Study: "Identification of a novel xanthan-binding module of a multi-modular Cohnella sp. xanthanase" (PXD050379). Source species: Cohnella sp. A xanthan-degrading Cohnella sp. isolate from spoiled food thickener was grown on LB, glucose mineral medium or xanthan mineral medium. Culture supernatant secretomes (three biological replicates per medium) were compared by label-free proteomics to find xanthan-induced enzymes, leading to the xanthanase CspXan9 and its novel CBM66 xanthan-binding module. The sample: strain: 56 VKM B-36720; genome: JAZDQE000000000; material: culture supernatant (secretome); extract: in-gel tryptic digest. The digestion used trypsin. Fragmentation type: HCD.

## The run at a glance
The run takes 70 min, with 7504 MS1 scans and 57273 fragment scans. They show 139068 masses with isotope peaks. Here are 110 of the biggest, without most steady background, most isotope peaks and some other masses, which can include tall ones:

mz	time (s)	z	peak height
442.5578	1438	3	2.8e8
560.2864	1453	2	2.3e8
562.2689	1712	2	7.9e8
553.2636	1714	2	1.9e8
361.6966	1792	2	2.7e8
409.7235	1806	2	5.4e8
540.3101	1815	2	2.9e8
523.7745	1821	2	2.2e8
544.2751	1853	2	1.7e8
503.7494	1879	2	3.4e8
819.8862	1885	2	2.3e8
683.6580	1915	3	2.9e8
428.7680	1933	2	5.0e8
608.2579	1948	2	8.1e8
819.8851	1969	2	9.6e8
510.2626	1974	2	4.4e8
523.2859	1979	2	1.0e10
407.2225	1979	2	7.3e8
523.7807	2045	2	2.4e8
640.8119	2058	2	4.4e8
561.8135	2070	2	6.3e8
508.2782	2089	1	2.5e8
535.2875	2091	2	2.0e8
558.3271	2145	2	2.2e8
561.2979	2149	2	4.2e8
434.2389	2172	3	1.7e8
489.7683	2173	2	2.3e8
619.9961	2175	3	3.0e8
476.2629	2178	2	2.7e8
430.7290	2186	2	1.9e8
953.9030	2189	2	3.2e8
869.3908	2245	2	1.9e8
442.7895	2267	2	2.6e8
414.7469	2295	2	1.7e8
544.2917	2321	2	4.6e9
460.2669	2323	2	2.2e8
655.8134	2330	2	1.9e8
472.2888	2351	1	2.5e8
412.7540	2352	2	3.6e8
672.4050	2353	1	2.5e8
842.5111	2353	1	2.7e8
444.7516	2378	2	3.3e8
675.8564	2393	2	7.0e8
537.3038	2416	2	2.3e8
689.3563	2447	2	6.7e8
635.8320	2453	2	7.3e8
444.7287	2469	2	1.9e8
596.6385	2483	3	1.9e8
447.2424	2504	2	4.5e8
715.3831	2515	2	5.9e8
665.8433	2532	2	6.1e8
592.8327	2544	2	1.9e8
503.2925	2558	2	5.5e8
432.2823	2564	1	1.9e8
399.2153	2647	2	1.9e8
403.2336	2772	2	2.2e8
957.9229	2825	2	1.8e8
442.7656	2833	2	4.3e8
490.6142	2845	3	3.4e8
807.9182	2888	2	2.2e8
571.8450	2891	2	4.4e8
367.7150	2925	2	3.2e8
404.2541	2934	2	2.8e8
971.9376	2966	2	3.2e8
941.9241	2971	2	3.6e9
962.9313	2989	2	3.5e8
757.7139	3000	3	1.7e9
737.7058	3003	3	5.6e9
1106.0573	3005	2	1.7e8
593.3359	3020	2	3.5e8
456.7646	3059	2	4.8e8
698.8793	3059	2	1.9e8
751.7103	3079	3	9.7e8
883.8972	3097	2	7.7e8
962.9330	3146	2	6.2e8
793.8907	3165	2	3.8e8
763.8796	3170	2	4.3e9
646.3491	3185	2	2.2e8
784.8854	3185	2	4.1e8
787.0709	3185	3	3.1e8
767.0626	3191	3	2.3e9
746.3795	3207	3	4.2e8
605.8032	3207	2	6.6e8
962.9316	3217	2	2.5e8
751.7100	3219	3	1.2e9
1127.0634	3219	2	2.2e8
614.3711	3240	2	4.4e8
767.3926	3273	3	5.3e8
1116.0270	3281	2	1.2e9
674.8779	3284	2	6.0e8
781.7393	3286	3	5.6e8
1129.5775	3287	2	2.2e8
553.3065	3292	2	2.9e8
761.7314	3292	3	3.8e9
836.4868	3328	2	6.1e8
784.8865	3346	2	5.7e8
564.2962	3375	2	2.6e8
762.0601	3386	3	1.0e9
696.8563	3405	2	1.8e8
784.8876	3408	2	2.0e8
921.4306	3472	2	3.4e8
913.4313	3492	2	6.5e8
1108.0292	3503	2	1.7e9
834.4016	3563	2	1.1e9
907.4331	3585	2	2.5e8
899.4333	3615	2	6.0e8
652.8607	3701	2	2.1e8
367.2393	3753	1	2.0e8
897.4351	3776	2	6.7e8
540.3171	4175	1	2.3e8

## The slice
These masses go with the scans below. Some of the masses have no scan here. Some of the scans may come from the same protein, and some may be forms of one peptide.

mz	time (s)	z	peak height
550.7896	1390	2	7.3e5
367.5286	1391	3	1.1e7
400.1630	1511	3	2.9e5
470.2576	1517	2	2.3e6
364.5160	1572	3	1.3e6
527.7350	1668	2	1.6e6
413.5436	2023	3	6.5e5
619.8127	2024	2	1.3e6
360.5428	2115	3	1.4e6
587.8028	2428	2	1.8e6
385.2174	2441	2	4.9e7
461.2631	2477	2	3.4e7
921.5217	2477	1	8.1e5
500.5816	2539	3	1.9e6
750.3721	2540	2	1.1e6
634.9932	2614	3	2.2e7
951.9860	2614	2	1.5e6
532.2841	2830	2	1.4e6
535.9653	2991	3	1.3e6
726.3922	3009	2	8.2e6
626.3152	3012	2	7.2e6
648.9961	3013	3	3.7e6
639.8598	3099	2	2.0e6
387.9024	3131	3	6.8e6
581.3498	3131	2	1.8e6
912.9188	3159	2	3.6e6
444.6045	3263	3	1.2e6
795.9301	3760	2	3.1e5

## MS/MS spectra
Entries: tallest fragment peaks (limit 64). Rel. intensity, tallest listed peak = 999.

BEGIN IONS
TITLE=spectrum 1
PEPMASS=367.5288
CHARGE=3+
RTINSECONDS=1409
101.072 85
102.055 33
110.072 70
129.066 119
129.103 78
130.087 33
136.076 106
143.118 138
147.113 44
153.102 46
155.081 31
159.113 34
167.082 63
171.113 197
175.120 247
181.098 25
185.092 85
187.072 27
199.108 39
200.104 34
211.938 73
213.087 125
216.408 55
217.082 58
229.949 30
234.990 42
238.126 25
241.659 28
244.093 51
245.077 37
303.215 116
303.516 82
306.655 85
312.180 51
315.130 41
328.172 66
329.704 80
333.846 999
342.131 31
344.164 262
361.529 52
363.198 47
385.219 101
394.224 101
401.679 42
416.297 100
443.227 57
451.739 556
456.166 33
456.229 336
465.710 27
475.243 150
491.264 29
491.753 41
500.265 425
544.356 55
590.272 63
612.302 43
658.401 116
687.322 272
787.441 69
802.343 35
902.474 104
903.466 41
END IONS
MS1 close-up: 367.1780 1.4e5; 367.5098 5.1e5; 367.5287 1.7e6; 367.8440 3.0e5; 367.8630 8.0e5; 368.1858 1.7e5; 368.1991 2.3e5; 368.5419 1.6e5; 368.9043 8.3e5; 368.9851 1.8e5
Candidates:
1. TPDENQLKR - 0.99
Protein: PrkA family serine protein kinase (KB449_06955, A0ABT6TCZ9, Cohnella hashimotonis)
Matched peaks: 333.846 = y8+++ | 451.739 = y7++ | 500.265 = y8++ | 175.120 = y1+ | 171.113 = a2+ | 303.215 = y2+ | 658.401 = y5+ | 902.474 = y7+ | 385.219 = y6-H2O++ | 394.224 = y6++ | 416.297 = y3+ | 101.072 = immonium Q | 329.704 = y5++ | 787.441 = y6+ | 443.227 = y7-NH3++ | 544.356 = y4+ | 361.529 = parent-H2O+++ | 491.753 = y8-NH3++ | 199.108 = b2+ | 102.055 = immonium E | 342.131 = PDE internal | 491.264 = y8-H2O++ | 181.098 = b2-H2O+

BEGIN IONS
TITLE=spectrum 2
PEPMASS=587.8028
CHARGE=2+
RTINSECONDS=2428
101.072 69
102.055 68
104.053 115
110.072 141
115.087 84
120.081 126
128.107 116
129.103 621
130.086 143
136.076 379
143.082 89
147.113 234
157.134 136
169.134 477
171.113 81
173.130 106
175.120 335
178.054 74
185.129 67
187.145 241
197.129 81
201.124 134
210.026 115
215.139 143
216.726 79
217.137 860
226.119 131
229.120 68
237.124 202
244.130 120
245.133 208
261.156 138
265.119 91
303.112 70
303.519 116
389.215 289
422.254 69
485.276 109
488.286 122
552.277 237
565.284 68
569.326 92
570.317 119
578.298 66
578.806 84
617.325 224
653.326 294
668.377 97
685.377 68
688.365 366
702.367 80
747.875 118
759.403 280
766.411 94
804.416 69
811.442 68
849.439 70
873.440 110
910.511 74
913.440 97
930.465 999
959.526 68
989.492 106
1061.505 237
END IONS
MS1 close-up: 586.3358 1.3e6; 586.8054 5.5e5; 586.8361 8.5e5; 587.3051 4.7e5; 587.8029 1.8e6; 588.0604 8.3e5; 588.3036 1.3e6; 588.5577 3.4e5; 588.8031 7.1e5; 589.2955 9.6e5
Candidates:
1. IMGNAAEEALR - 0.99
Protein: Beta-ketoacyl-[acyl-carrier-protein] synthase III (fabH, A0ABT6THI1, Cohnella hashimotonis)
Matched peaks: 930.465 = y9+ | 217.137 = a2+ | 688.365 = y6+ | 175.120 = y1+ | 759.403 = y7+ | 1061.505 = y10+ | 617.325 = y5+ | 245.133 = b2+ | 488.286 = y4+ | 104.053 = immonium M | 873.440 = y8+ | 913.440 = y9-NH3+ | 303.112 = MGN internal | 102.055 = immonium E

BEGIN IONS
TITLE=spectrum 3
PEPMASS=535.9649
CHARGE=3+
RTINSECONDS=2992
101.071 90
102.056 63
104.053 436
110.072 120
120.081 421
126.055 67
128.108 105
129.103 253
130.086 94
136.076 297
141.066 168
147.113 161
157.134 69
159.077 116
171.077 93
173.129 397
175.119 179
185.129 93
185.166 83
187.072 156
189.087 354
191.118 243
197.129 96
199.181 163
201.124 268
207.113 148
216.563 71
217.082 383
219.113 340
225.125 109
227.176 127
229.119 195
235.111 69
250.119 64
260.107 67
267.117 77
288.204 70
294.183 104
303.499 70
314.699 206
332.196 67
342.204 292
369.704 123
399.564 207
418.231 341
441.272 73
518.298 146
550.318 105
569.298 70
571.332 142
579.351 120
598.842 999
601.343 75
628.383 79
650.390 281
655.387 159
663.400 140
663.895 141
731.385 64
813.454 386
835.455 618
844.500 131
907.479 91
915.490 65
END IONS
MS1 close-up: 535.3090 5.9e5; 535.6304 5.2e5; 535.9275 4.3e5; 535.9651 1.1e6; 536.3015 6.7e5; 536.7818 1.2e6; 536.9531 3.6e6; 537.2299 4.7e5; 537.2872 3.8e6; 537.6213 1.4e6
Candidates:
1. SEIDLLVPHQANIR isolated at M+1 - 0.80
2. anything else - 0.20
Protein: Beta-ketoacyl-[acyl-carrier-protein] synthase III (fabH, A0ABT6THI1, Cohnella hashimotonis), if the peptide is right
Matched peaks: 835.455 = y7+ | 217.082 = b2+ | 189.087 = a2+ | 418.231 = y7++ | 175.119 = y1+ | 369.704 = y6++ | 110.072 = immonium H | 101.071 = immonium Q | 601.343 = y5+ | 288.204 = y2+ | 102.056 = immonium E

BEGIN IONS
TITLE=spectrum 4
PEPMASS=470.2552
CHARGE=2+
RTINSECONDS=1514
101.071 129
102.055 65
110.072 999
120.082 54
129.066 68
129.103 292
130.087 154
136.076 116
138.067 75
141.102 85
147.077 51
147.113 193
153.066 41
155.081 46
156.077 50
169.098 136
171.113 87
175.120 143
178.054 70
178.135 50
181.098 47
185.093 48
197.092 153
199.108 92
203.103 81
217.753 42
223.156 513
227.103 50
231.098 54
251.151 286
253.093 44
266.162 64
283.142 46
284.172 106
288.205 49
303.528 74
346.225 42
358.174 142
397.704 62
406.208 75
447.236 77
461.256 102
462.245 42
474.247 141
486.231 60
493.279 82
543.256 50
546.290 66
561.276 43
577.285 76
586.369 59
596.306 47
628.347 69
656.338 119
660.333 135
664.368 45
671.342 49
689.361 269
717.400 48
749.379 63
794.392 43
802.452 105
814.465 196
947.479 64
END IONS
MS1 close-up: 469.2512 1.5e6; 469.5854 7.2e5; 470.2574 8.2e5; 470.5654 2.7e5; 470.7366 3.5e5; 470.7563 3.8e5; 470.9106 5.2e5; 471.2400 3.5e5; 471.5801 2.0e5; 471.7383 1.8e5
Candidates:
1. HILEYHK - 0.90
Protein: Putative DeoR family transcriptional regulator (Stage III sporulation protein D) (DFP98_107167, A0A3D9KDS2, Cohnella phaseoli)
Matched peaks: 110.072 = immonium H | 223.156 = a2+ | 129.103 = y1-H2O+ | 251.151 = b2+ | 689.361 = y5+ | 147.113 = y1+ | 130.087 = y1-NH3+ | 656.338 = b5+ | 136.076 = immonium Y | 284.172 = y2+ | 802.452 = y6+ | 461.256 = parent-H2O++ | 493.279 = b4+ | 447.236 = y3+ | 628.347 = a5+ | 102.055 = immonium E | 266.162 = y2-H2O+ | 543.256 = LEYH internal | 346.225 = b3-H2O+

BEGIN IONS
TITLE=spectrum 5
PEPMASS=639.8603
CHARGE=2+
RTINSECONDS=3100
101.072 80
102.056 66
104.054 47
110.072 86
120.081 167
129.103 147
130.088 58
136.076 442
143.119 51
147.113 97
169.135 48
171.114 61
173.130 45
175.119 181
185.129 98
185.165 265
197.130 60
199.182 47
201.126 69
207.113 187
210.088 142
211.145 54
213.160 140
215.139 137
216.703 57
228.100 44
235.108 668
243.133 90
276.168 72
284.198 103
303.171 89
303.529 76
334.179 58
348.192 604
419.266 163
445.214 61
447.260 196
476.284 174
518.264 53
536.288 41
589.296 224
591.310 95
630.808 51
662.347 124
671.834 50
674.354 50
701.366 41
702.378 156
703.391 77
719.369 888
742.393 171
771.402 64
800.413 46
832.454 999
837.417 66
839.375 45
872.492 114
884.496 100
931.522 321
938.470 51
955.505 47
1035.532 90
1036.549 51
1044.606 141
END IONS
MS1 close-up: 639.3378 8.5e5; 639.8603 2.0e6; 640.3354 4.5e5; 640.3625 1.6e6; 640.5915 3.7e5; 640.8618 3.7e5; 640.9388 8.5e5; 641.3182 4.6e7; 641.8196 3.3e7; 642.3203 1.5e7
Candidates:
1. YALVIGADTLSR - 0.99
Protein: Beta-ketoacyl-[acyl-carrier-protein] synthase III (fabH, A0ABT6THI1, Cohnella hashimotonis)
Matched peaks: 832.454 = y8+ | 719.369 = y7+ | 235.108 = b2+ | 348.192 = b3+ | 136.076 = immonium Y | 931.522 = y9+ | 185.165 = LV-CO internal | 447.260 = b4+ | 207.113 = a2+ | 175.119 = y1+ | 476.284 = y4+ | 419.266 = a4+ | 1044.606 = y10+ | 213.160 = LV internal | 215.139 = TL internal | 662.347 = y6+ | 284.198 = ALV internal | 185.129 = AL internal | 591.310 = y5+ | 201.126 = LS internal | 171.114 = IG internal | 197.130 = TL-H2O internal | 143.119 = IG-CO internal | 173.130 = LS-CO internal

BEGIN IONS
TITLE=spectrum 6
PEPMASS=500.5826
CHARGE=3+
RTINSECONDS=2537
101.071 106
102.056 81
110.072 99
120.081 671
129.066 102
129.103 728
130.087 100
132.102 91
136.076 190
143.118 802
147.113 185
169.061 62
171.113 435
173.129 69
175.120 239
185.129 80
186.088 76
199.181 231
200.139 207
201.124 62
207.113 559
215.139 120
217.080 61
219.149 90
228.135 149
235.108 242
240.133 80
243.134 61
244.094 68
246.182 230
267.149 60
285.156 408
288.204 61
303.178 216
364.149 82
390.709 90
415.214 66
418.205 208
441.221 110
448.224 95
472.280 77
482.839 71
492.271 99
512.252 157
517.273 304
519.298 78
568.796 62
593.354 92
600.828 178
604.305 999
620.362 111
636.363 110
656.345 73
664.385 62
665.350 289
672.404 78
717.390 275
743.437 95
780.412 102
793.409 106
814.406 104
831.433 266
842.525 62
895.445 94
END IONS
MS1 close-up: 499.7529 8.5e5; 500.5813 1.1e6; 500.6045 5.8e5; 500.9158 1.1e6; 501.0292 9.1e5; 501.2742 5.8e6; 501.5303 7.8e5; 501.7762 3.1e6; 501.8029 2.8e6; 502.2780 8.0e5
Candidates:
1. SFELGADGSGGPHLR - 0.99
Protein: Beta-ketoacyl-[acyl-carrier-protein] synthase III (fabH, A0ABT6THI1, Cohnella hashimotonis)
Matched peaks: 120.081 = immonium F | 207.113 = a2+ | 235.108 = b2+ | 175.120 = y1+ | 512.252 = y11++ | 636.363 = y6+ | 780.412 = y8+ | 110.072 = immonium H | 448.224 = y9++ | 895.445 = y9+ | 390.709 = y8++ | 364.149 = b3+ | 102.056 = immonium E | 244.094 = GAD internal | 568.796 = y12++ | 288.204 = y2+

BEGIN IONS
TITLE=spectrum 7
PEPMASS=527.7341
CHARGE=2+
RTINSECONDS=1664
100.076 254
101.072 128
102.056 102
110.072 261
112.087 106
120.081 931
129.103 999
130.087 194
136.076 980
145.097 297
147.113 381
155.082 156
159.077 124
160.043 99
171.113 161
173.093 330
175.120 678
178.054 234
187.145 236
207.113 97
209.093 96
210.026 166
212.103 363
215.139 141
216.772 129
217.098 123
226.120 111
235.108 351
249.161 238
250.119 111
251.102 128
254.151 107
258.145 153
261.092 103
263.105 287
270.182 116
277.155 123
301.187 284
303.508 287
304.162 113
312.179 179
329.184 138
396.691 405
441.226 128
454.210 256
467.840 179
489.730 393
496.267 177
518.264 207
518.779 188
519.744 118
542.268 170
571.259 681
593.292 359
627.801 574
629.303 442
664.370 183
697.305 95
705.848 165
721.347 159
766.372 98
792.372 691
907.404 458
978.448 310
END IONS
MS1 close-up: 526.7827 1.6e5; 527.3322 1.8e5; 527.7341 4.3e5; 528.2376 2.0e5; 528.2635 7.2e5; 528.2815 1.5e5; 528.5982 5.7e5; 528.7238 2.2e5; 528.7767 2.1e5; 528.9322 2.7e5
Candidates:
1. FDYSTHER - 0.99
Protein: PrkA family serine protein kinase (KB449_06955, A0ABT6TCZ9, Cohnella hashimotonis)
Matched peaks: 136.076 = immonium Y | 120.081 = immonium F | 792.372 = y6+ | 175.120 = y1+ | 907.404 = y7+ | 629.303 = y5+ | 396.691 = y6++ | 235.108 = a2+ | 263.105 = b2+ | 110.072 = immonium H | 454.210 = y7++ | 542.268 = y4+ | 441.226 = y3+ | 304.162 = y2+ | 112.087 = immonium R-NH3 | 102.056 = immonium E

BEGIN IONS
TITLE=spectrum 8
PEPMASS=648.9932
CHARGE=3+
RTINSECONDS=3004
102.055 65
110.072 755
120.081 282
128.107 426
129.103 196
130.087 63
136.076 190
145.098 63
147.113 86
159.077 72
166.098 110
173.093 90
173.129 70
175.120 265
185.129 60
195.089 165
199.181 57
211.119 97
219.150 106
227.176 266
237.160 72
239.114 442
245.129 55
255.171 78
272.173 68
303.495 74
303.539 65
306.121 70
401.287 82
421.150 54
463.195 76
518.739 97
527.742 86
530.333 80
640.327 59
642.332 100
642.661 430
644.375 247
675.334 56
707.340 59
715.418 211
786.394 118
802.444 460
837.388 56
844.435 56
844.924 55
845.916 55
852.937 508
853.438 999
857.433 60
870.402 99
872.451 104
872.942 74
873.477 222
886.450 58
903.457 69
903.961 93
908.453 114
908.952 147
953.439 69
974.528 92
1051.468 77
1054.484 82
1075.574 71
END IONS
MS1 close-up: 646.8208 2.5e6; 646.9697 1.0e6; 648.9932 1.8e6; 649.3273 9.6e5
Candidates:
1. [+42.0106]-LVEEHGYTTASANELLR - 0.80
2. anything else - 0.20
Protein: PrkA family serine protein kinase (KB449_06955, A0ABT6TCZ9, Cohnella hashimotonis), if the peptide is right
Matched peaks: 110.072 = immonium H | 802.444 = y7+ | 128.107 = a1+ | 227.176 = a2+ | 175.120 = y1+ | 644.375 = y5+ | 873.477 = y8+ | 715.418 = y6+ | 136.076 = immonium Y | 195.089 = HG internal | 870.402 = b7+ | 974.528 = y9+ | 173.093 = TA internal | 527.742 = b9-H2O++ | 401.287 = y3+ | 1054.484 = b9-H2O+ | 530.333 = y4+ | 255.171 = b2+ | 237.160 = b2-H2O+ | 159.077 = AS internal | 1075.574 = y10+ | 953.439 = b8-H2O+ | 102.055 = immonium E | 145.098 = TA-CO internal | 707.340 = b6+ | 886.450 = y16-H2O++ | 837.388 = y15-NH3++ | 845.916 = y15++

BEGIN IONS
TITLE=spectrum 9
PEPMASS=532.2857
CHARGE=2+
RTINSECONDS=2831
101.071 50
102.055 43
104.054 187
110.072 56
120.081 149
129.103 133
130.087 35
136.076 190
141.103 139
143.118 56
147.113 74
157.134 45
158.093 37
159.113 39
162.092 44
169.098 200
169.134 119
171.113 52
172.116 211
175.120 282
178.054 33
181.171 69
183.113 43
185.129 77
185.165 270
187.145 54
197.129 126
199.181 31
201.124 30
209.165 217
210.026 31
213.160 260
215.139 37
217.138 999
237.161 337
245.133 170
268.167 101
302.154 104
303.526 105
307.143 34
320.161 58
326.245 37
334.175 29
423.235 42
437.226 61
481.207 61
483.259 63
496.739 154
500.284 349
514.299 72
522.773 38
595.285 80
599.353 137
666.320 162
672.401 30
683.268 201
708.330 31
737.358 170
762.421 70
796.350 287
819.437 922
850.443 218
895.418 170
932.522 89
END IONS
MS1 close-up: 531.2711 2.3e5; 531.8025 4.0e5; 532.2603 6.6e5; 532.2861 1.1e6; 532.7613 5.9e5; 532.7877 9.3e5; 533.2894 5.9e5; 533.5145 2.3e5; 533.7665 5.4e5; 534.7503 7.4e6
Candidates:
1. MIGYVPIDR - 0.99
Protein: Signal peptidase I (lepB, A0ABT6TK68, Cohnella hashimotonis)
Matched peaks: 217.138 = a2+ | 819.437 = y7+ | 500.284 = y4+ | 175.120 = y1+ | 136.076 = immonium Y | 104.054 = immonium M | 245.133 = b2+ | 599.353 = y5+ | 197.129 = VP internal | 169.134 = VP-CO internal | 302.154 = b3+ | 932.522 = y8+ | 762.421 = y6+ | 483.259 = y4-NH3+ | 320.161 = GYV internal | 143.118 = IG-CO internal | 171.113 = IG internal | 158.093 = y1-NH3+ | 334.175 = IGY internal
Apparently also in the isolation window: VLLAAGDTFR, charge 2, m/z 531.80; its peaks: 213.160 = b2+ | 326.245 = b3+ | 423.235 = y3+ | 595.285 = y5+ | 666.320 = y6+ | 737.358 = y7+ | 850.443 = y8+

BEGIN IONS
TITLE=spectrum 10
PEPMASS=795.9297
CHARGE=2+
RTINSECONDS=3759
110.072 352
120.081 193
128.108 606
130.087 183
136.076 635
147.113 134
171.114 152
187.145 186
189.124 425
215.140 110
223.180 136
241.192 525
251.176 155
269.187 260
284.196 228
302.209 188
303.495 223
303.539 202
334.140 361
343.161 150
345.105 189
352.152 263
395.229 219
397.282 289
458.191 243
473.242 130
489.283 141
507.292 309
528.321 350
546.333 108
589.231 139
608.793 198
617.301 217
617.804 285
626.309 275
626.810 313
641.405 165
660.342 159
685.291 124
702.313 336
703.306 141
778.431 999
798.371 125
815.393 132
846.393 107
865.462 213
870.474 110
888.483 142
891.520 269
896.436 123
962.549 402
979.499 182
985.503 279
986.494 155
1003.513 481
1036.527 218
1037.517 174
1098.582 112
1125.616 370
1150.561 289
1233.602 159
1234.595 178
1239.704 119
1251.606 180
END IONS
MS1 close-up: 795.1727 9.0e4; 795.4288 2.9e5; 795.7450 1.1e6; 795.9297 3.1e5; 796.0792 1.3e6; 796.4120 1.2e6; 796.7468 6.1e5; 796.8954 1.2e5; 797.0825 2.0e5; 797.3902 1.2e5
Candidates:
1. TSYLYAIPMVLYR isolated at M+1 - 0.90
Protein: Acetate kinase (ackA, A0ABT6TI56, Cohnella hashimotonis)
Matched peaks: 778.431 = y6+ | 136.076 = immonium Y | 962.549 = y8+ | 1125.616 = y9+ | 334.140 = b3-H2O+ | 891.520 = y7+ | 352.152 = b3+

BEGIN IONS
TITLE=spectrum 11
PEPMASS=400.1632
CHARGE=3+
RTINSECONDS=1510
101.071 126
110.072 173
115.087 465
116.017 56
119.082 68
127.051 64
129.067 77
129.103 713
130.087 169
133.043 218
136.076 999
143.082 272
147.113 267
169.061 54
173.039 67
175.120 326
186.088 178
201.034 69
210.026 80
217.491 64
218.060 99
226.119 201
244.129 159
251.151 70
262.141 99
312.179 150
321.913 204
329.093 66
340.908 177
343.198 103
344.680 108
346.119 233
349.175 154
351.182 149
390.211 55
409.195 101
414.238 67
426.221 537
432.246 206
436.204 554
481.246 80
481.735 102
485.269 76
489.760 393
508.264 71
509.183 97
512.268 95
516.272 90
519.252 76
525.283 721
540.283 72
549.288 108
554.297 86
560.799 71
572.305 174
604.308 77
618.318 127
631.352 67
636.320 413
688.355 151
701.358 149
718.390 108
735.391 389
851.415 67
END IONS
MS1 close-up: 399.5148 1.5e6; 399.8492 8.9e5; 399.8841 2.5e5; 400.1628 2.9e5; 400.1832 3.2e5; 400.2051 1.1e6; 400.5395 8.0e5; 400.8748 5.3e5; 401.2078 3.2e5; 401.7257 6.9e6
Candidates: unknown

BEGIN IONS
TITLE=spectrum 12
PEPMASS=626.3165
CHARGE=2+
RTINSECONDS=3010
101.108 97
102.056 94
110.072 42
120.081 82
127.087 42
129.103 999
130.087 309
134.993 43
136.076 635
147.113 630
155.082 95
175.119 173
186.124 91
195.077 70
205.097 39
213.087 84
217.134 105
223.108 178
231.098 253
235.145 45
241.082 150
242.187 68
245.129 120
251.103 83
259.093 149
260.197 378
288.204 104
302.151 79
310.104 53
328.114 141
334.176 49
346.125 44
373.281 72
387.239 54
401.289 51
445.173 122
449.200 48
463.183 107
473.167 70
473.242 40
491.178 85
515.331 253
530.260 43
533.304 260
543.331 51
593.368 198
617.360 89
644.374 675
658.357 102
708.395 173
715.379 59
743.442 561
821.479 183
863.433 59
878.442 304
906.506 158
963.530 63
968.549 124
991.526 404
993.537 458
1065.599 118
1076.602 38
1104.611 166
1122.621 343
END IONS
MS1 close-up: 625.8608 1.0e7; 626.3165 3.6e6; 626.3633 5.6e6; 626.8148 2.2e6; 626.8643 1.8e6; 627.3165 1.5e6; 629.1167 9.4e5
Candidates:
1. EESYVENILR - 0.99
Protein: Spore coat protein GerQ (gerQ, A0ABT6TCC3, Cohnella hashimotonis)
Matched peaks: 644.374 = y5+ | 136.076 = immonium Y | 743.442 = y6+ | 993.537 = y8+ | 515.331 = y4+ | 231.098 = a2+ | 175.119 = y1+ | 906.506 = y7+ | 241.082 = b2-H2O+ | 259.093 = b2+ | 328.114 = b3-H2O+ | 288.204 = y2+ | 102.056 = a1+ | 491.178 = b4-H2O+ | 401.289 = y3+ | 346.125 = b3+
Apparently also in the isolation window: KGPFIDGYLLK, charge 2, m/z 625.86; its peaks: 147.113 = y1+ | 186.124 = b2+ | 260.197 = y2+ | 373.281 = y3+ | 543.331 = b5+ | 593.368 = y5+ | 658.357 = b6+ | 708.395 = y6+ | 715.379 = b7+ | 821.479 = y7+ | 878.442 = b8+ | 968.549 = y8+ | 991.526 = b9+ | 1065.599 = y9+ | 1104.611 = b10+ | 1122.621 = y10+

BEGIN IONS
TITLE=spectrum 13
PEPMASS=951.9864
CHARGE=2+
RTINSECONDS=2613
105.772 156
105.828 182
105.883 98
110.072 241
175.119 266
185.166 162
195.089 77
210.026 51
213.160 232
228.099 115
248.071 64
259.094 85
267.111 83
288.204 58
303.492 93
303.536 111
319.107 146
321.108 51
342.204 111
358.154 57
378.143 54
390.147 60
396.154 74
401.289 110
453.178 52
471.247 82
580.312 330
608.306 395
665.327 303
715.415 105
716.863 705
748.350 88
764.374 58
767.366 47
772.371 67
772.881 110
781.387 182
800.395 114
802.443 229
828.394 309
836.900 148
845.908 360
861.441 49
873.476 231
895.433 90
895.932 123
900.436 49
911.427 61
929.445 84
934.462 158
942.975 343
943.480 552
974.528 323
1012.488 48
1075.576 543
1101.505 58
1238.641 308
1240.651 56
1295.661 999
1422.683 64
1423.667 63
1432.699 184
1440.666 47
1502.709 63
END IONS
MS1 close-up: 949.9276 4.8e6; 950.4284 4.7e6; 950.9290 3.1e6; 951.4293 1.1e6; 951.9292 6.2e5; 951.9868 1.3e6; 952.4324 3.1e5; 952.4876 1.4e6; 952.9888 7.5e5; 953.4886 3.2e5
Candidates:
1. LVEEHGYTTASANELLR - 0.99
Protein: PrkA family serine protein kinase (KB449_06955, A0ABT6TCZ9, Cohnella hashimotonis)
Matched peaks: 1295.661 = y12+ | 716.863 = y13++ | 943.480 = parent-NH3++ | 1075.576 = y10+ | 608.306 = b5+ | 845.908 = y15++ | 942.975 = parent-H2O++ | 580.312 = a5+ | 974.528 = y9+ | 828.394 = b7+ | 1238.641 = y11+ | 665.327 = b6+ | 175.119 = y1+ | 110.072 = immonium H | 213.160 = b2+ | 873.476 = y8+ | 802.443 = y7+ | 781.387 = y14++ | 185.166 = a2+ | 836.900 = y15-H2O++ | 895.932 = y16++ iso1 | 800.395 = a7+ | 342.204 = b3+ | 772.881 = y14-NH3++ | 401.289 = y3+ | 715.415 = y6+ | 895.433 = y16++ | 259.094 = EE internal | 929.445 = b8+ | 267.111 = EH internal | 471.247 = b4+ | 195.089 = HG internal | 396.154 = EEH internal | 911.427 = b8-H2O+ | 288.204 = y2+ | 358.154 = HGY internal | 378.143 = EEH-H2O internal

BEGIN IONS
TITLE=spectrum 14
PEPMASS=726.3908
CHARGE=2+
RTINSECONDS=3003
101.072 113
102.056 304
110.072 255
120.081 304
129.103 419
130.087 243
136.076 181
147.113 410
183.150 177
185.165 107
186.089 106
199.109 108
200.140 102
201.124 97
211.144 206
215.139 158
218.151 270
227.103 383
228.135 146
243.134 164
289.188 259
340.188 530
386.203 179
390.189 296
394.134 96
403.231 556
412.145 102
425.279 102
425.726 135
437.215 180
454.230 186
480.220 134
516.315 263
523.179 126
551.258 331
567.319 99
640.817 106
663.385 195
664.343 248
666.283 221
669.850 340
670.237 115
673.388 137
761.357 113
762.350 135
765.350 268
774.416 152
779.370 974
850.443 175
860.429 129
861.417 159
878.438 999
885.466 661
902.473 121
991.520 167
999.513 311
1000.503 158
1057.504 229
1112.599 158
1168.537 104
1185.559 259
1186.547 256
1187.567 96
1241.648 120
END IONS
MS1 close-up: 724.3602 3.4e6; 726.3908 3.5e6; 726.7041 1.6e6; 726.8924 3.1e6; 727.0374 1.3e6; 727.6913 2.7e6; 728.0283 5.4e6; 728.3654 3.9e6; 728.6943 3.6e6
Candidates:
1. LPEINPDLADQVK - 0.99
Protein: Putative DeoR family transcriptional regulator (Stage III sporulation protein D) (DFP98_107167, A0A3D9KDS2, Cohnella phaseoli)
Matched peaks: 885.466 = y8+ | 340.188 = b3+ | 129.103 = y1-H2O+ | 147.113 = y1+ | 669.850 = y12++ | 999.513 = y9+ | 102.056 = immonium E | 130.087 = y1-NH3+ | 211.144 = b2+ | 454.230 = PEIN internal | 386.203 = y7-NH3++ | 183.150 = a2+ | 1112.599 = y10+ | 673.388 = y6+ | 1241.648 = y11+ | 101.072 = immonium Q | 567.319 = b5+

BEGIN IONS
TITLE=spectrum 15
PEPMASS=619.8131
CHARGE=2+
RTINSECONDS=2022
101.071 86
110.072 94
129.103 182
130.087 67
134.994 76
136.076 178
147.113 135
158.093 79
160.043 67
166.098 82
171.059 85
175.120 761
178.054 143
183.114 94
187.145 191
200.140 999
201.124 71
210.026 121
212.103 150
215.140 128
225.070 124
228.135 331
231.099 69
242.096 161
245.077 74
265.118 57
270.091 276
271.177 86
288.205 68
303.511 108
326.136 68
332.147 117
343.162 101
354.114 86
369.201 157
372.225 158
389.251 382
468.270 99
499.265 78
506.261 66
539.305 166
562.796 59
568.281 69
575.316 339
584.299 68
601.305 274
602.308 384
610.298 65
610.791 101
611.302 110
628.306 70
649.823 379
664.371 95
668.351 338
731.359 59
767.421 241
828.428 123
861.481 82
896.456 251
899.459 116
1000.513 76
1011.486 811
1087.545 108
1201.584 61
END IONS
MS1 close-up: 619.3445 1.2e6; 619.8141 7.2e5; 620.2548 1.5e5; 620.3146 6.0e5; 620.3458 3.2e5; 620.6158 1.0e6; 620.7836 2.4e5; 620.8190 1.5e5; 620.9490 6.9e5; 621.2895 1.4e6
Candidates:
1. NIDEVQ[+0.9840]AVGHR - 0.99
Protein: Acetate kinase (ackA, A0ABT6TI56, Cohnella hashimotonis)
Matched peaks: 200.140 = a2+ | 1011.486 = y9+ | 175.120 = y1+ | 668.351 = y6+ | 228.135 = b2+ | 896.456 = y8+ | 767.421 = y7+ | 539.305 = y5+ | 369.201 = y3+ | 611.302 = parent-NH3++ | 343.162 = b3+ | 468.270 = y4+ | 110.072 = immonium H | 158.093 = y1-NH3+ | 245.077 = DE internal | 326.136 = b3-NH3+ | 562.796 = y10++

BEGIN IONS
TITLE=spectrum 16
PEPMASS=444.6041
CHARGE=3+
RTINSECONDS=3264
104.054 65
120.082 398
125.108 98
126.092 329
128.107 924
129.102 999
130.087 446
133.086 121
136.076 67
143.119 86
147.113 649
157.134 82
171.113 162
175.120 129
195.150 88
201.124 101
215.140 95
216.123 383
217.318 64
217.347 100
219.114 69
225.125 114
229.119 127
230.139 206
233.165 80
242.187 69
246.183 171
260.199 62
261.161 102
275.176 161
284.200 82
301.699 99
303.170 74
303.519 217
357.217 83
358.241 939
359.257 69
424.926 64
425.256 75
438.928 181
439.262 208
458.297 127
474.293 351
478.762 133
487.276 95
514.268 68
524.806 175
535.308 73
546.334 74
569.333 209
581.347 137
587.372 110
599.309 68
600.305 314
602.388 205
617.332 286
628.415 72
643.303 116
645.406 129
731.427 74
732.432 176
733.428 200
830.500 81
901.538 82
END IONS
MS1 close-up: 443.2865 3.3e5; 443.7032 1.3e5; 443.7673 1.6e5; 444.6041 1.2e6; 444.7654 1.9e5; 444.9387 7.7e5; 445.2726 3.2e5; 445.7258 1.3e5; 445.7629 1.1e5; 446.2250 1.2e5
Candidates:
1. [+42.0106]-KLFADLKDIVK - 0.90
Protein: PrkA family serine protein kinase (KB449_06955, A0ABT6TCZ9, Cohnella hashimotonis)
Matched peaks: 129.102 = y1-H2O+ | 358.241 = y6++ | 147.113 = y1+ | 130.087 = y1-NH3+ | 120.082 = immonium F | 474.293 = y4+ | 600.305 = b5-NH3+ | 617.332 = b5+ | 439.262 = parent-NH3+++ iso1 | 602.388 = y5+ | 438.928 = parent-NH3+++ | 524.806 = y9++ | 246.183 = y2+ | 171.113 = b1+ | 581.347 = y10++ | 478.762 = b8-NH3++ | 229.119 = DL internal | 261.161 = LF internal | 201.124 = DL-CO internal | 301.699 = y5++ | 487.276 = b8++ | 143.119 = a1+ | 357.217 = DLK internal | 284.200 = b2+ | 901.538 = y8+ | 830.500 = y7+ | 233.165 = LF-CO internal | 219.114 = FA internal | 242.187 = LK internal

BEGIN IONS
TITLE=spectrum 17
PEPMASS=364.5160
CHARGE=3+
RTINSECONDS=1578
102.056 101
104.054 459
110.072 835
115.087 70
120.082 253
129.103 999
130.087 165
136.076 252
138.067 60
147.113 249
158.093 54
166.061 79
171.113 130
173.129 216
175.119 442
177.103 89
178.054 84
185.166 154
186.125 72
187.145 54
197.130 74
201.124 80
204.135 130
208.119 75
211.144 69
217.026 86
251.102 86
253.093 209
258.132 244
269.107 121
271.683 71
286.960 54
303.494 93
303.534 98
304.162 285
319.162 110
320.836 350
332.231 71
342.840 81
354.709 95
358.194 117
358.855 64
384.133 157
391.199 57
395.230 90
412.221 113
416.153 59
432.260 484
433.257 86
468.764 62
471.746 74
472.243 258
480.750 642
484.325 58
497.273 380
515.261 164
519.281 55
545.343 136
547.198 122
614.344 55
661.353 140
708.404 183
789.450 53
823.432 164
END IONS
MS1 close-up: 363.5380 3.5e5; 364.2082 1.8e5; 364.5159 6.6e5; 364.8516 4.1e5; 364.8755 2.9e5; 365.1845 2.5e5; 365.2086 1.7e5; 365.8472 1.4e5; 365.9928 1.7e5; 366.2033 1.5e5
Candidates:
1. MHDYIKER - 0.99
Protein: Putative DeoR family transcriptional regulator (Stage III sporulation protein D) (DFP98_107167, A0A3D9KDS2, Cohnella phaseoli)
Matched peaks: 110.072 = immonium H | 480.750 = y7++ | 432.260 = y3+ | 104.054 = immonium M | 175.119 = y1+ | 320.836 = y7+++ | 304.162 = y2+ | 136.076 = immonium Y | 253.093 = HD internal | 708.404 = y5+ | 823.432 = y6+ | 384.133 = b3+ | 545.343 = y4+ | 547.198 = b4+ | 269.107 = b2+ | 412.221 = y6++ | 102.056 = immonium E | 354.709 = y5++ | 208.119 = y3-NH3++ | 471.746 = y7-H2O++ | 158.093 = y1-NH3+

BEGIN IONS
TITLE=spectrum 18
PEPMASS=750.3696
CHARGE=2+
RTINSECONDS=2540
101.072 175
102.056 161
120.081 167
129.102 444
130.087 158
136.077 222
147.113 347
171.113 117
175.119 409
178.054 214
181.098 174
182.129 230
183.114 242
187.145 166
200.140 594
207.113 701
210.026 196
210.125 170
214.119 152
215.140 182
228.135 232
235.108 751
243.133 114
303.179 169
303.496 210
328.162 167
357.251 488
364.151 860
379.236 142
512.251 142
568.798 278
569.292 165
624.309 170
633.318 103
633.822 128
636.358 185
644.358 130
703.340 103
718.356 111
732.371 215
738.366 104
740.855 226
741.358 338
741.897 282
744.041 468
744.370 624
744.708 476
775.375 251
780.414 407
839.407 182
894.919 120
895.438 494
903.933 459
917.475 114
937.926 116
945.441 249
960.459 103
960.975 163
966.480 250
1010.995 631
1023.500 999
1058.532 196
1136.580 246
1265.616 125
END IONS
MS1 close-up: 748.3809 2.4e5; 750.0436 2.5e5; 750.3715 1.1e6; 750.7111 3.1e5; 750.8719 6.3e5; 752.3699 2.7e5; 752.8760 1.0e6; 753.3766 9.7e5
Same neutral mass as scan 6, at another charge and at about the same time. Recurring here: that scan's b2+, b3+, y1+, y6+, y8+, y9+, y11++ and y12++.
Candidates:
1. SFELGADGSGGPHLR - 0.99
Protein: Beta-ketoacyl-[acyl-carrier-protein] synthase III (fabH, A0ABT6THI1, Cohnella hashimotonis)
Matched peaks: 1023.500 = y11+ | 364.151 = b3+ | 235.108 = b2+ | 207.113 = a2+ | 895.438 = y9+ | 175.119 = y1+ | 780.414 = y8+ | 741.358 = parent-H2O++ | 568.798 = y12++ | 966.480 = y10+ | 1136.580 = y12+ | 636.358 = y6+ | 624.309 = y13-H2O++ | 120.081 = immonium F | 102.056 = immonium E | 512.251 = y11++ | 633.822 = y13++ iso1 | 1265.616 = y13+ | 633.318 = y13++

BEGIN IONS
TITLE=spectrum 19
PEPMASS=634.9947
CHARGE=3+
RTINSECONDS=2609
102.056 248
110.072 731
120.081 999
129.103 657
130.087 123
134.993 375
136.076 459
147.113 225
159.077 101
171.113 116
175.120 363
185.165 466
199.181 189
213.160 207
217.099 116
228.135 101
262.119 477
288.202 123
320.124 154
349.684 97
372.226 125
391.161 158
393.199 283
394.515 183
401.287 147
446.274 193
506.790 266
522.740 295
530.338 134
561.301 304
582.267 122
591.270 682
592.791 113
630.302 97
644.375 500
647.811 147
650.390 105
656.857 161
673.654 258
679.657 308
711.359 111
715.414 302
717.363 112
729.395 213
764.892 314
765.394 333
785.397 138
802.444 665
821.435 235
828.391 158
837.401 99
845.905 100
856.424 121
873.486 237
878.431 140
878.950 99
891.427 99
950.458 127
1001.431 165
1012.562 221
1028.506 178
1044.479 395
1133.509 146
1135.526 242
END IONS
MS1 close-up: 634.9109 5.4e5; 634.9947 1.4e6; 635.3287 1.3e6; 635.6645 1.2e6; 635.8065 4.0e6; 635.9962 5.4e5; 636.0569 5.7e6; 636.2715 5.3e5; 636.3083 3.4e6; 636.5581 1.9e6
The same neutral mass as scan 13, in a different charge state and at about the same time. The peaks in common include that scan's b7+, y1+, y2+, y3+, y6+, y7+, y8+ and y15++.
Candidates:
1. LVEEHGYTTASANELLR - 0.99
Protein: PrkA family serine protein kinase (KB449_06955, A0ABT6TCZ9, Cohnella hashimotonis)
Matched peaks: 110.072 = immonium H | 802.444 = y7+ | 644.375 = y5+ | 185.165 = a2+ | 136.076 = immonium Y | 175.120 = y1+ | 715.414 = y6+ | 102.056 = immonium E | 873.486 = y8+ | 213.160 = b2+ | 828.391 = b7+ | 401.287 = y3+ | 530.338 = y4+ | 288.202 = y2+ | 856.424 = b16-NH3++ | 845.905 = y15++ | 837.401 = y15-NH3++ | 630.302 = b12++

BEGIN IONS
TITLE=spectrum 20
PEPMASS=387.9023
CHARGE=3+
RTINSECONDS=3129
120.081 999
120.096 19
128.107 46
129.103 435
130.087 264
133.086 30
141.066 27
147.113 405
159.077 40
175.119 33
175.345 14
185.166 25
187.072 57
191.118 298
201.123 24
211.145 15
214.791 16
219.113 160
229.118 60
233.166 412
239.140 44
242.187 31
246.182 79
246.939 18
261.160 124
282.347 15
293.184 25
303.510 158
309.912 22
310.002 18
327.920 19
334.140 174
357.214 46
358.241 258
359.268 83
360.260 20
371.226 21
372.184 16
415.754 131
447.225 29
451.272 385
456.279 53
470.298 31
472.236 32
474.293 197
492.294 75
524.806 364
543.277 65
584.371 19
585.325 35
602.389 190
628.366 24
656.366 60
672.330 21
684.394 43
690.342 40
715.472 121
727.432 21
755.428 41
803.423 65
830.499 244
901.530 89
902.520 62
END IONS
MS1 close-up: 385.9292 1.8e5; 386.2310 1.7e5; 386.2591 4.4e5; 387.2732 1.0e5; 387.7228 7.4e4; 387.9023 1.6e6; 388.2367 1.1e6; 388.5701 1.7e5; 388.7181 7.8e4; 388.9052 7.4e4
Compared with scan 16, this peptide measures about 170.11 Da lighter. The peaks in common include scan 16's y1+, y2+, y4+, y5+, y6++, y7+, y8+ and y9++. Moved by the same mass: that scan's b5+ to 447.225 (b4+ here).
Candidates:
1. LFADLKDIVK - 0.99
Protein: PrkA family serine protein kinase (KB449_06955, A0ABT6TCZ9, Cohnella hashimotonis)
Matched peaks: 120.081 = immonium F | 129.103 = y1-H2O+ | 233.166 = a2+ | 147.113 = y1+ | 451.272 = y8++ | 524.806 = y9++ | 191.118 = FA-CO internal | 130.087 = y1-NH3+ | 358.241 = y6++ | 830.499 = y7+ | 474.293 = y4+ | 602.389 = y5+ | 334.140 = FAD internal | 219.113 = FA internal | 415.754 = y7++ | 261.160 = b2+ | 715.472 = y6+ | 901.530 = y8+ | 359.268 = y3+ | 246.182 = y2+ | 229.118 = DL internal | 187.072 = AD internal | 456.279 = y4-H2O+ | 357.214 = DLK internal | 159.077 = AD-CO internal | 470.298 = LKDI internal | 242.187 = LK internal | 447.225 = b4+ | 293.184 = y5-NH3++ | 201.123 = DL-CO internal

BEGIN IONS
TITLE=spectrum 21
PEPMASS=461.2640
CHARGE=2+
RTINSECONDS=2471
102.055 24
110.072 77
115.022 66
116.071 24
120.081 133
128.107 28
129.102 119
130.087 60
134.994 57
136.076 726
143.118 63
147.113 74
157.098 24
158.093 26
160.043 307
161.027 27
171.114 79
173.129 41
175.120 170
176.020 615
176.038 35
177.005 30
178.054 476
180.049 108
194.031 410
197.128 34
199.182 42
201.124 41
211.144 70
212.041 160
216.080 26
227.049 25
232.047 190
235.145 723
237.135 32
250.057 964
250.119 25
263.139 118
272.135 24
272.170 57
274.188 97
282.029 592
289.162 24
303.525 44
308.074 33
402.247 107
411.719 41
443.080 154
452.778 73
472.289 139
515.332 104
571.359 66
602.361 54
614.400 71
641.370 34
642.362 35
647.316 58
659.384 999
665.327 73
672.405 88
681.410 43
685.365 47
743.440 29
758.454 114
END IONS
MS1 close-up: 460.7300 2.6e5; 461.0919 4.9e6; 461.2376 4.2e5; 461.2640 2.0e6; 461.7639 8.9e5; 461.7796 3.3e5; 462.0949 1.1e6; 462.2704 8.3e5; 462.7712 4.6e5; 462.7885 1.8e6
Candidates:
1. YVGSLLNR - 0.99
Protein: PrkA family serine protein kinase (KB449_06955, A0ABT6TCZ9, Cohnella hashimotonis)
Matched peaks: 659.384 = y6+ | 136.076 = immonium Y | 235.145 = a2+ | 175.120 = y1+ | 263.139 = b2+ | 758.454 = y7+ | 402.247 = y3+ | 515.332 = y4+ | 602.361 = y5+ | 642.362 = y6-NH3+ | 641.370 = y6-H2O+ | 158.093 = y1-NH3+ | 272.135 = y2-NH3+ | 289.162 = y2+

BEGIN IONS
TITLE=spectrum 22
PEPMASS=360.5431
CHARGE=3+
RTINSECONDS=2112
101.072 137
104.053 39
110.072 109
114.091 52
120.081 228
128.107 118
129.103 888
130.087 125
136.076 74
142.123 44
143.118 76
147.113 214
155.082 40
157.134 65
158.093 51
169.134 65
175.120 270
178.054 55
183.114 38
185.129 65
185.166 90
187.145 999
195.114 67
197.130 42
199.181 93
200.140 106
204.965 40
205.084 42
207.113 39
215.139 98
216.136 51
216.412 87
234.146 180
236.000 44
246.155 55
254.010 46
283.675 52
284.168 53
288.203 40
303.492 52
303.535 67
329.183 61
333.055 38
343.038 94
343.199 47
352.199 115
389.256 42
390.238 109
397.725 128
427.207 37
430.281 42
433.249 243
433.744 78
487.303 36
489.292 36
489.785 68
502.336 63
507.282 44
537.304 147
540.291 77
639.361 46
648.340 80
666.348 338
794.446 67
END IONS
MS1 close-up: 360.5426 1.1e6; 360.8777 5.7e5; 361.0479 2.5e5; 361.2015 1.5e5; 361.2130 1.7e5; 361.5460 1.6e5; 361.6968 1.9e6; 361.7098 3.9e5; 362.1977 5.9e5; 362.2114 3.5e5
Candidates:
1. TIAKEFGVSK - 0.99
Protein: Putative DeoR family transcriptional regulator (Stage III sporulation protein D) (DFP98_107167, A0A3D9KDS2, Cohnella phaseoli)
Matched peaks: 187.145 = a2+ | 129.103 = y1-H2O+ | 666.348 = y6+ | 433.249 = y8++ | 120.081 = immonium F | 147.113 = y1+ | 234.146 = y2+ | 537.304 = y5+ | 397.725 = y7++ | 130.087 = y1-NH3+ | 390.238 = y4+ | 200.140 = AK internal | 215.139 = b2+ | 648.340 = y6-H2O+ | 489.785 = y9++ | 794.446 = y7+ | 185.129 = IA internal | 157.134 = IA-CO internal | 329.183 = AKE internal | 216.136 = y2-H2O+ | 197.130 = b2-H2O+

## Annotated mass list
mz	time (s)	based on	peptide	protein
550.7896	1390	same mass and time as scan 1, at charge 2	TPDENQLKR	PrkA family serine protein kinase (A0ABT6TCZ9)
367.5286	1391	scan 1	TPDENQLKR	PrkA family serine protein kinase (A0ABT6TCZ9)
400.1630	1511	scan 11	unknown	-
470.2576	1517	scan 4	HILEYHK	Putative DeoR family transcriptional regulator (Stage III sporulation protein D) (A0A3D9KDS2)
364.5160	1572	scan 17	MHDYIKER	Putative DeoR family transcriptional regulator (Stage III sporulation protein D) (A0A3D9KDS2)
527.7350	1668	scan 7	FDYSTHER	PrkA family serine protein kinase (A0ABT6TCZ9)
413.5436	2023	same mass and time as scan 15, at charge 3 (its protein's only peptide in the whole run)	NIDEVQ[+0.9840]AVGHR	ackA (rests on one peptide)
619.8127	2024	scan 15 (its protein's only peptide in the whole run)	NIDEVQ[+0.9840]AVGHR	ackA (rests on one peptide)
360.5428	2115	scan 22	TIAKEFGVSK	Putative DeoR family transcriptional regulator (Stage III sporulation protein D) (A0A3D9KDS2)
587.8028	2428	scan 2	IMGNAAEEALR	fabH
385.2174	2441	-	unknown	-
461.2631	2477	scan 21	YVGSLLNR	PrkA family serine protein kinase (A0ABT6TCZ9)
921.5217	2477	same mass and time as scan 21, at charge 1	YVGSLLNR	PrkA family serine protein kinase (A0ABT6TCZ9)
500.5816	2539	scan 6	SFELGADGSGGPHLR	fabH
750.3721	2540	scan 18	SFELGADGSGGPHLR	fabH
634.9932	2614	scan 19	LVEEHGYTTASANELLR	PrkA family serine protein kinase (A0ABT6TCZ9)
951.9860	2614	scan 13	LVEEHGYTTASANELLR	PrkA family serine protein kinase (A0ABT6TCZ9)
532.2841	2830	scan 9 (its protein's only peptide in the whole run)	MIGYVPIDR	lepB (rests on one peptide)
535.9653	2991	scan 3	SEIDLLVPHQANIR isolated at M+1 (uncertain)	fabH, if the peptide is right
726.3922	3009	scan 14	LPEINPDLADQVK	Putative DeoR family transcriptional regulator (Stage III sporulation protein D) (A0A3D9KDS2)
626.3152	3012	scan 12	EESYVENILR	gerQ
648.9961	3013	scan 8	[+42.0106]-LVEEHGYTTASANELLR (uncertain)	PrkA family serine protein kinase (A0ABT6TCZ9), if the peptide is right
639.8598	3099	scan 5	YALVIGADTLSR	fabH
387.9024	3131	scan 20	LFADLKDIVK	PrkA family serine protein kinase (A0ABT6TCZ9)
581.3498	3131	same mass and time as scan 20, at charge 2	LFADLKDIVK	PrkA family serine protein kinase (A0ABT6TCZ9)
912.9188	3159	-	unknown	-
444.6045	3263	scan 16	[+42.0106]-KLFADLKDIVK	PrkA family serine protein kinase (A0ABT6TCZ9)
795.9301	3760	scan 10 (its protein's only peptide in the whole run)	TSYLYAIPMVLYR isolated at M+1	ackA (rests on one peptide)

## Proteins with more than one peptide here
- Scans 1, 7, 13, 16, 19, 20 and 21: 6 peptides of PrkA family serine protein kinase (KB449_06955, A0ABT6TCZ9, Cohnella hashimotonis). These scans cover residues 559-566, 574-584, 591-599 and 607-631 of its 631 residues. Scan 8 may belong here too.
- Scans 2, 5, 6 and 18: 3 peptides of Beta-ketoacyl-[acyl-carrier-protein] synthase III (fabH, A0ABT6THI1, Cohnella hashimotonis). These scans cover residues 136-147, 180-194 and 230-240 of its 328 residues. Scan 3 may belong here too.
- Scans 4, 14, 17 and 22: 4 peptides of Putative DeoR family transcriptional regulator (Stage III sporulation protein D) (DFP98_107167, A0A3D9KDS2, Cohnella phaseoli). These scans cover residues 1-8, 25-34 and 45-64 of its 95 residues.
- Scans 10 and 15: 2 peptides of Acetate kinase (ackA, A0ABT6TI56, Cohnella hashimotonis). These scans cover residues 81-91 and 158-170 of its 407 residues.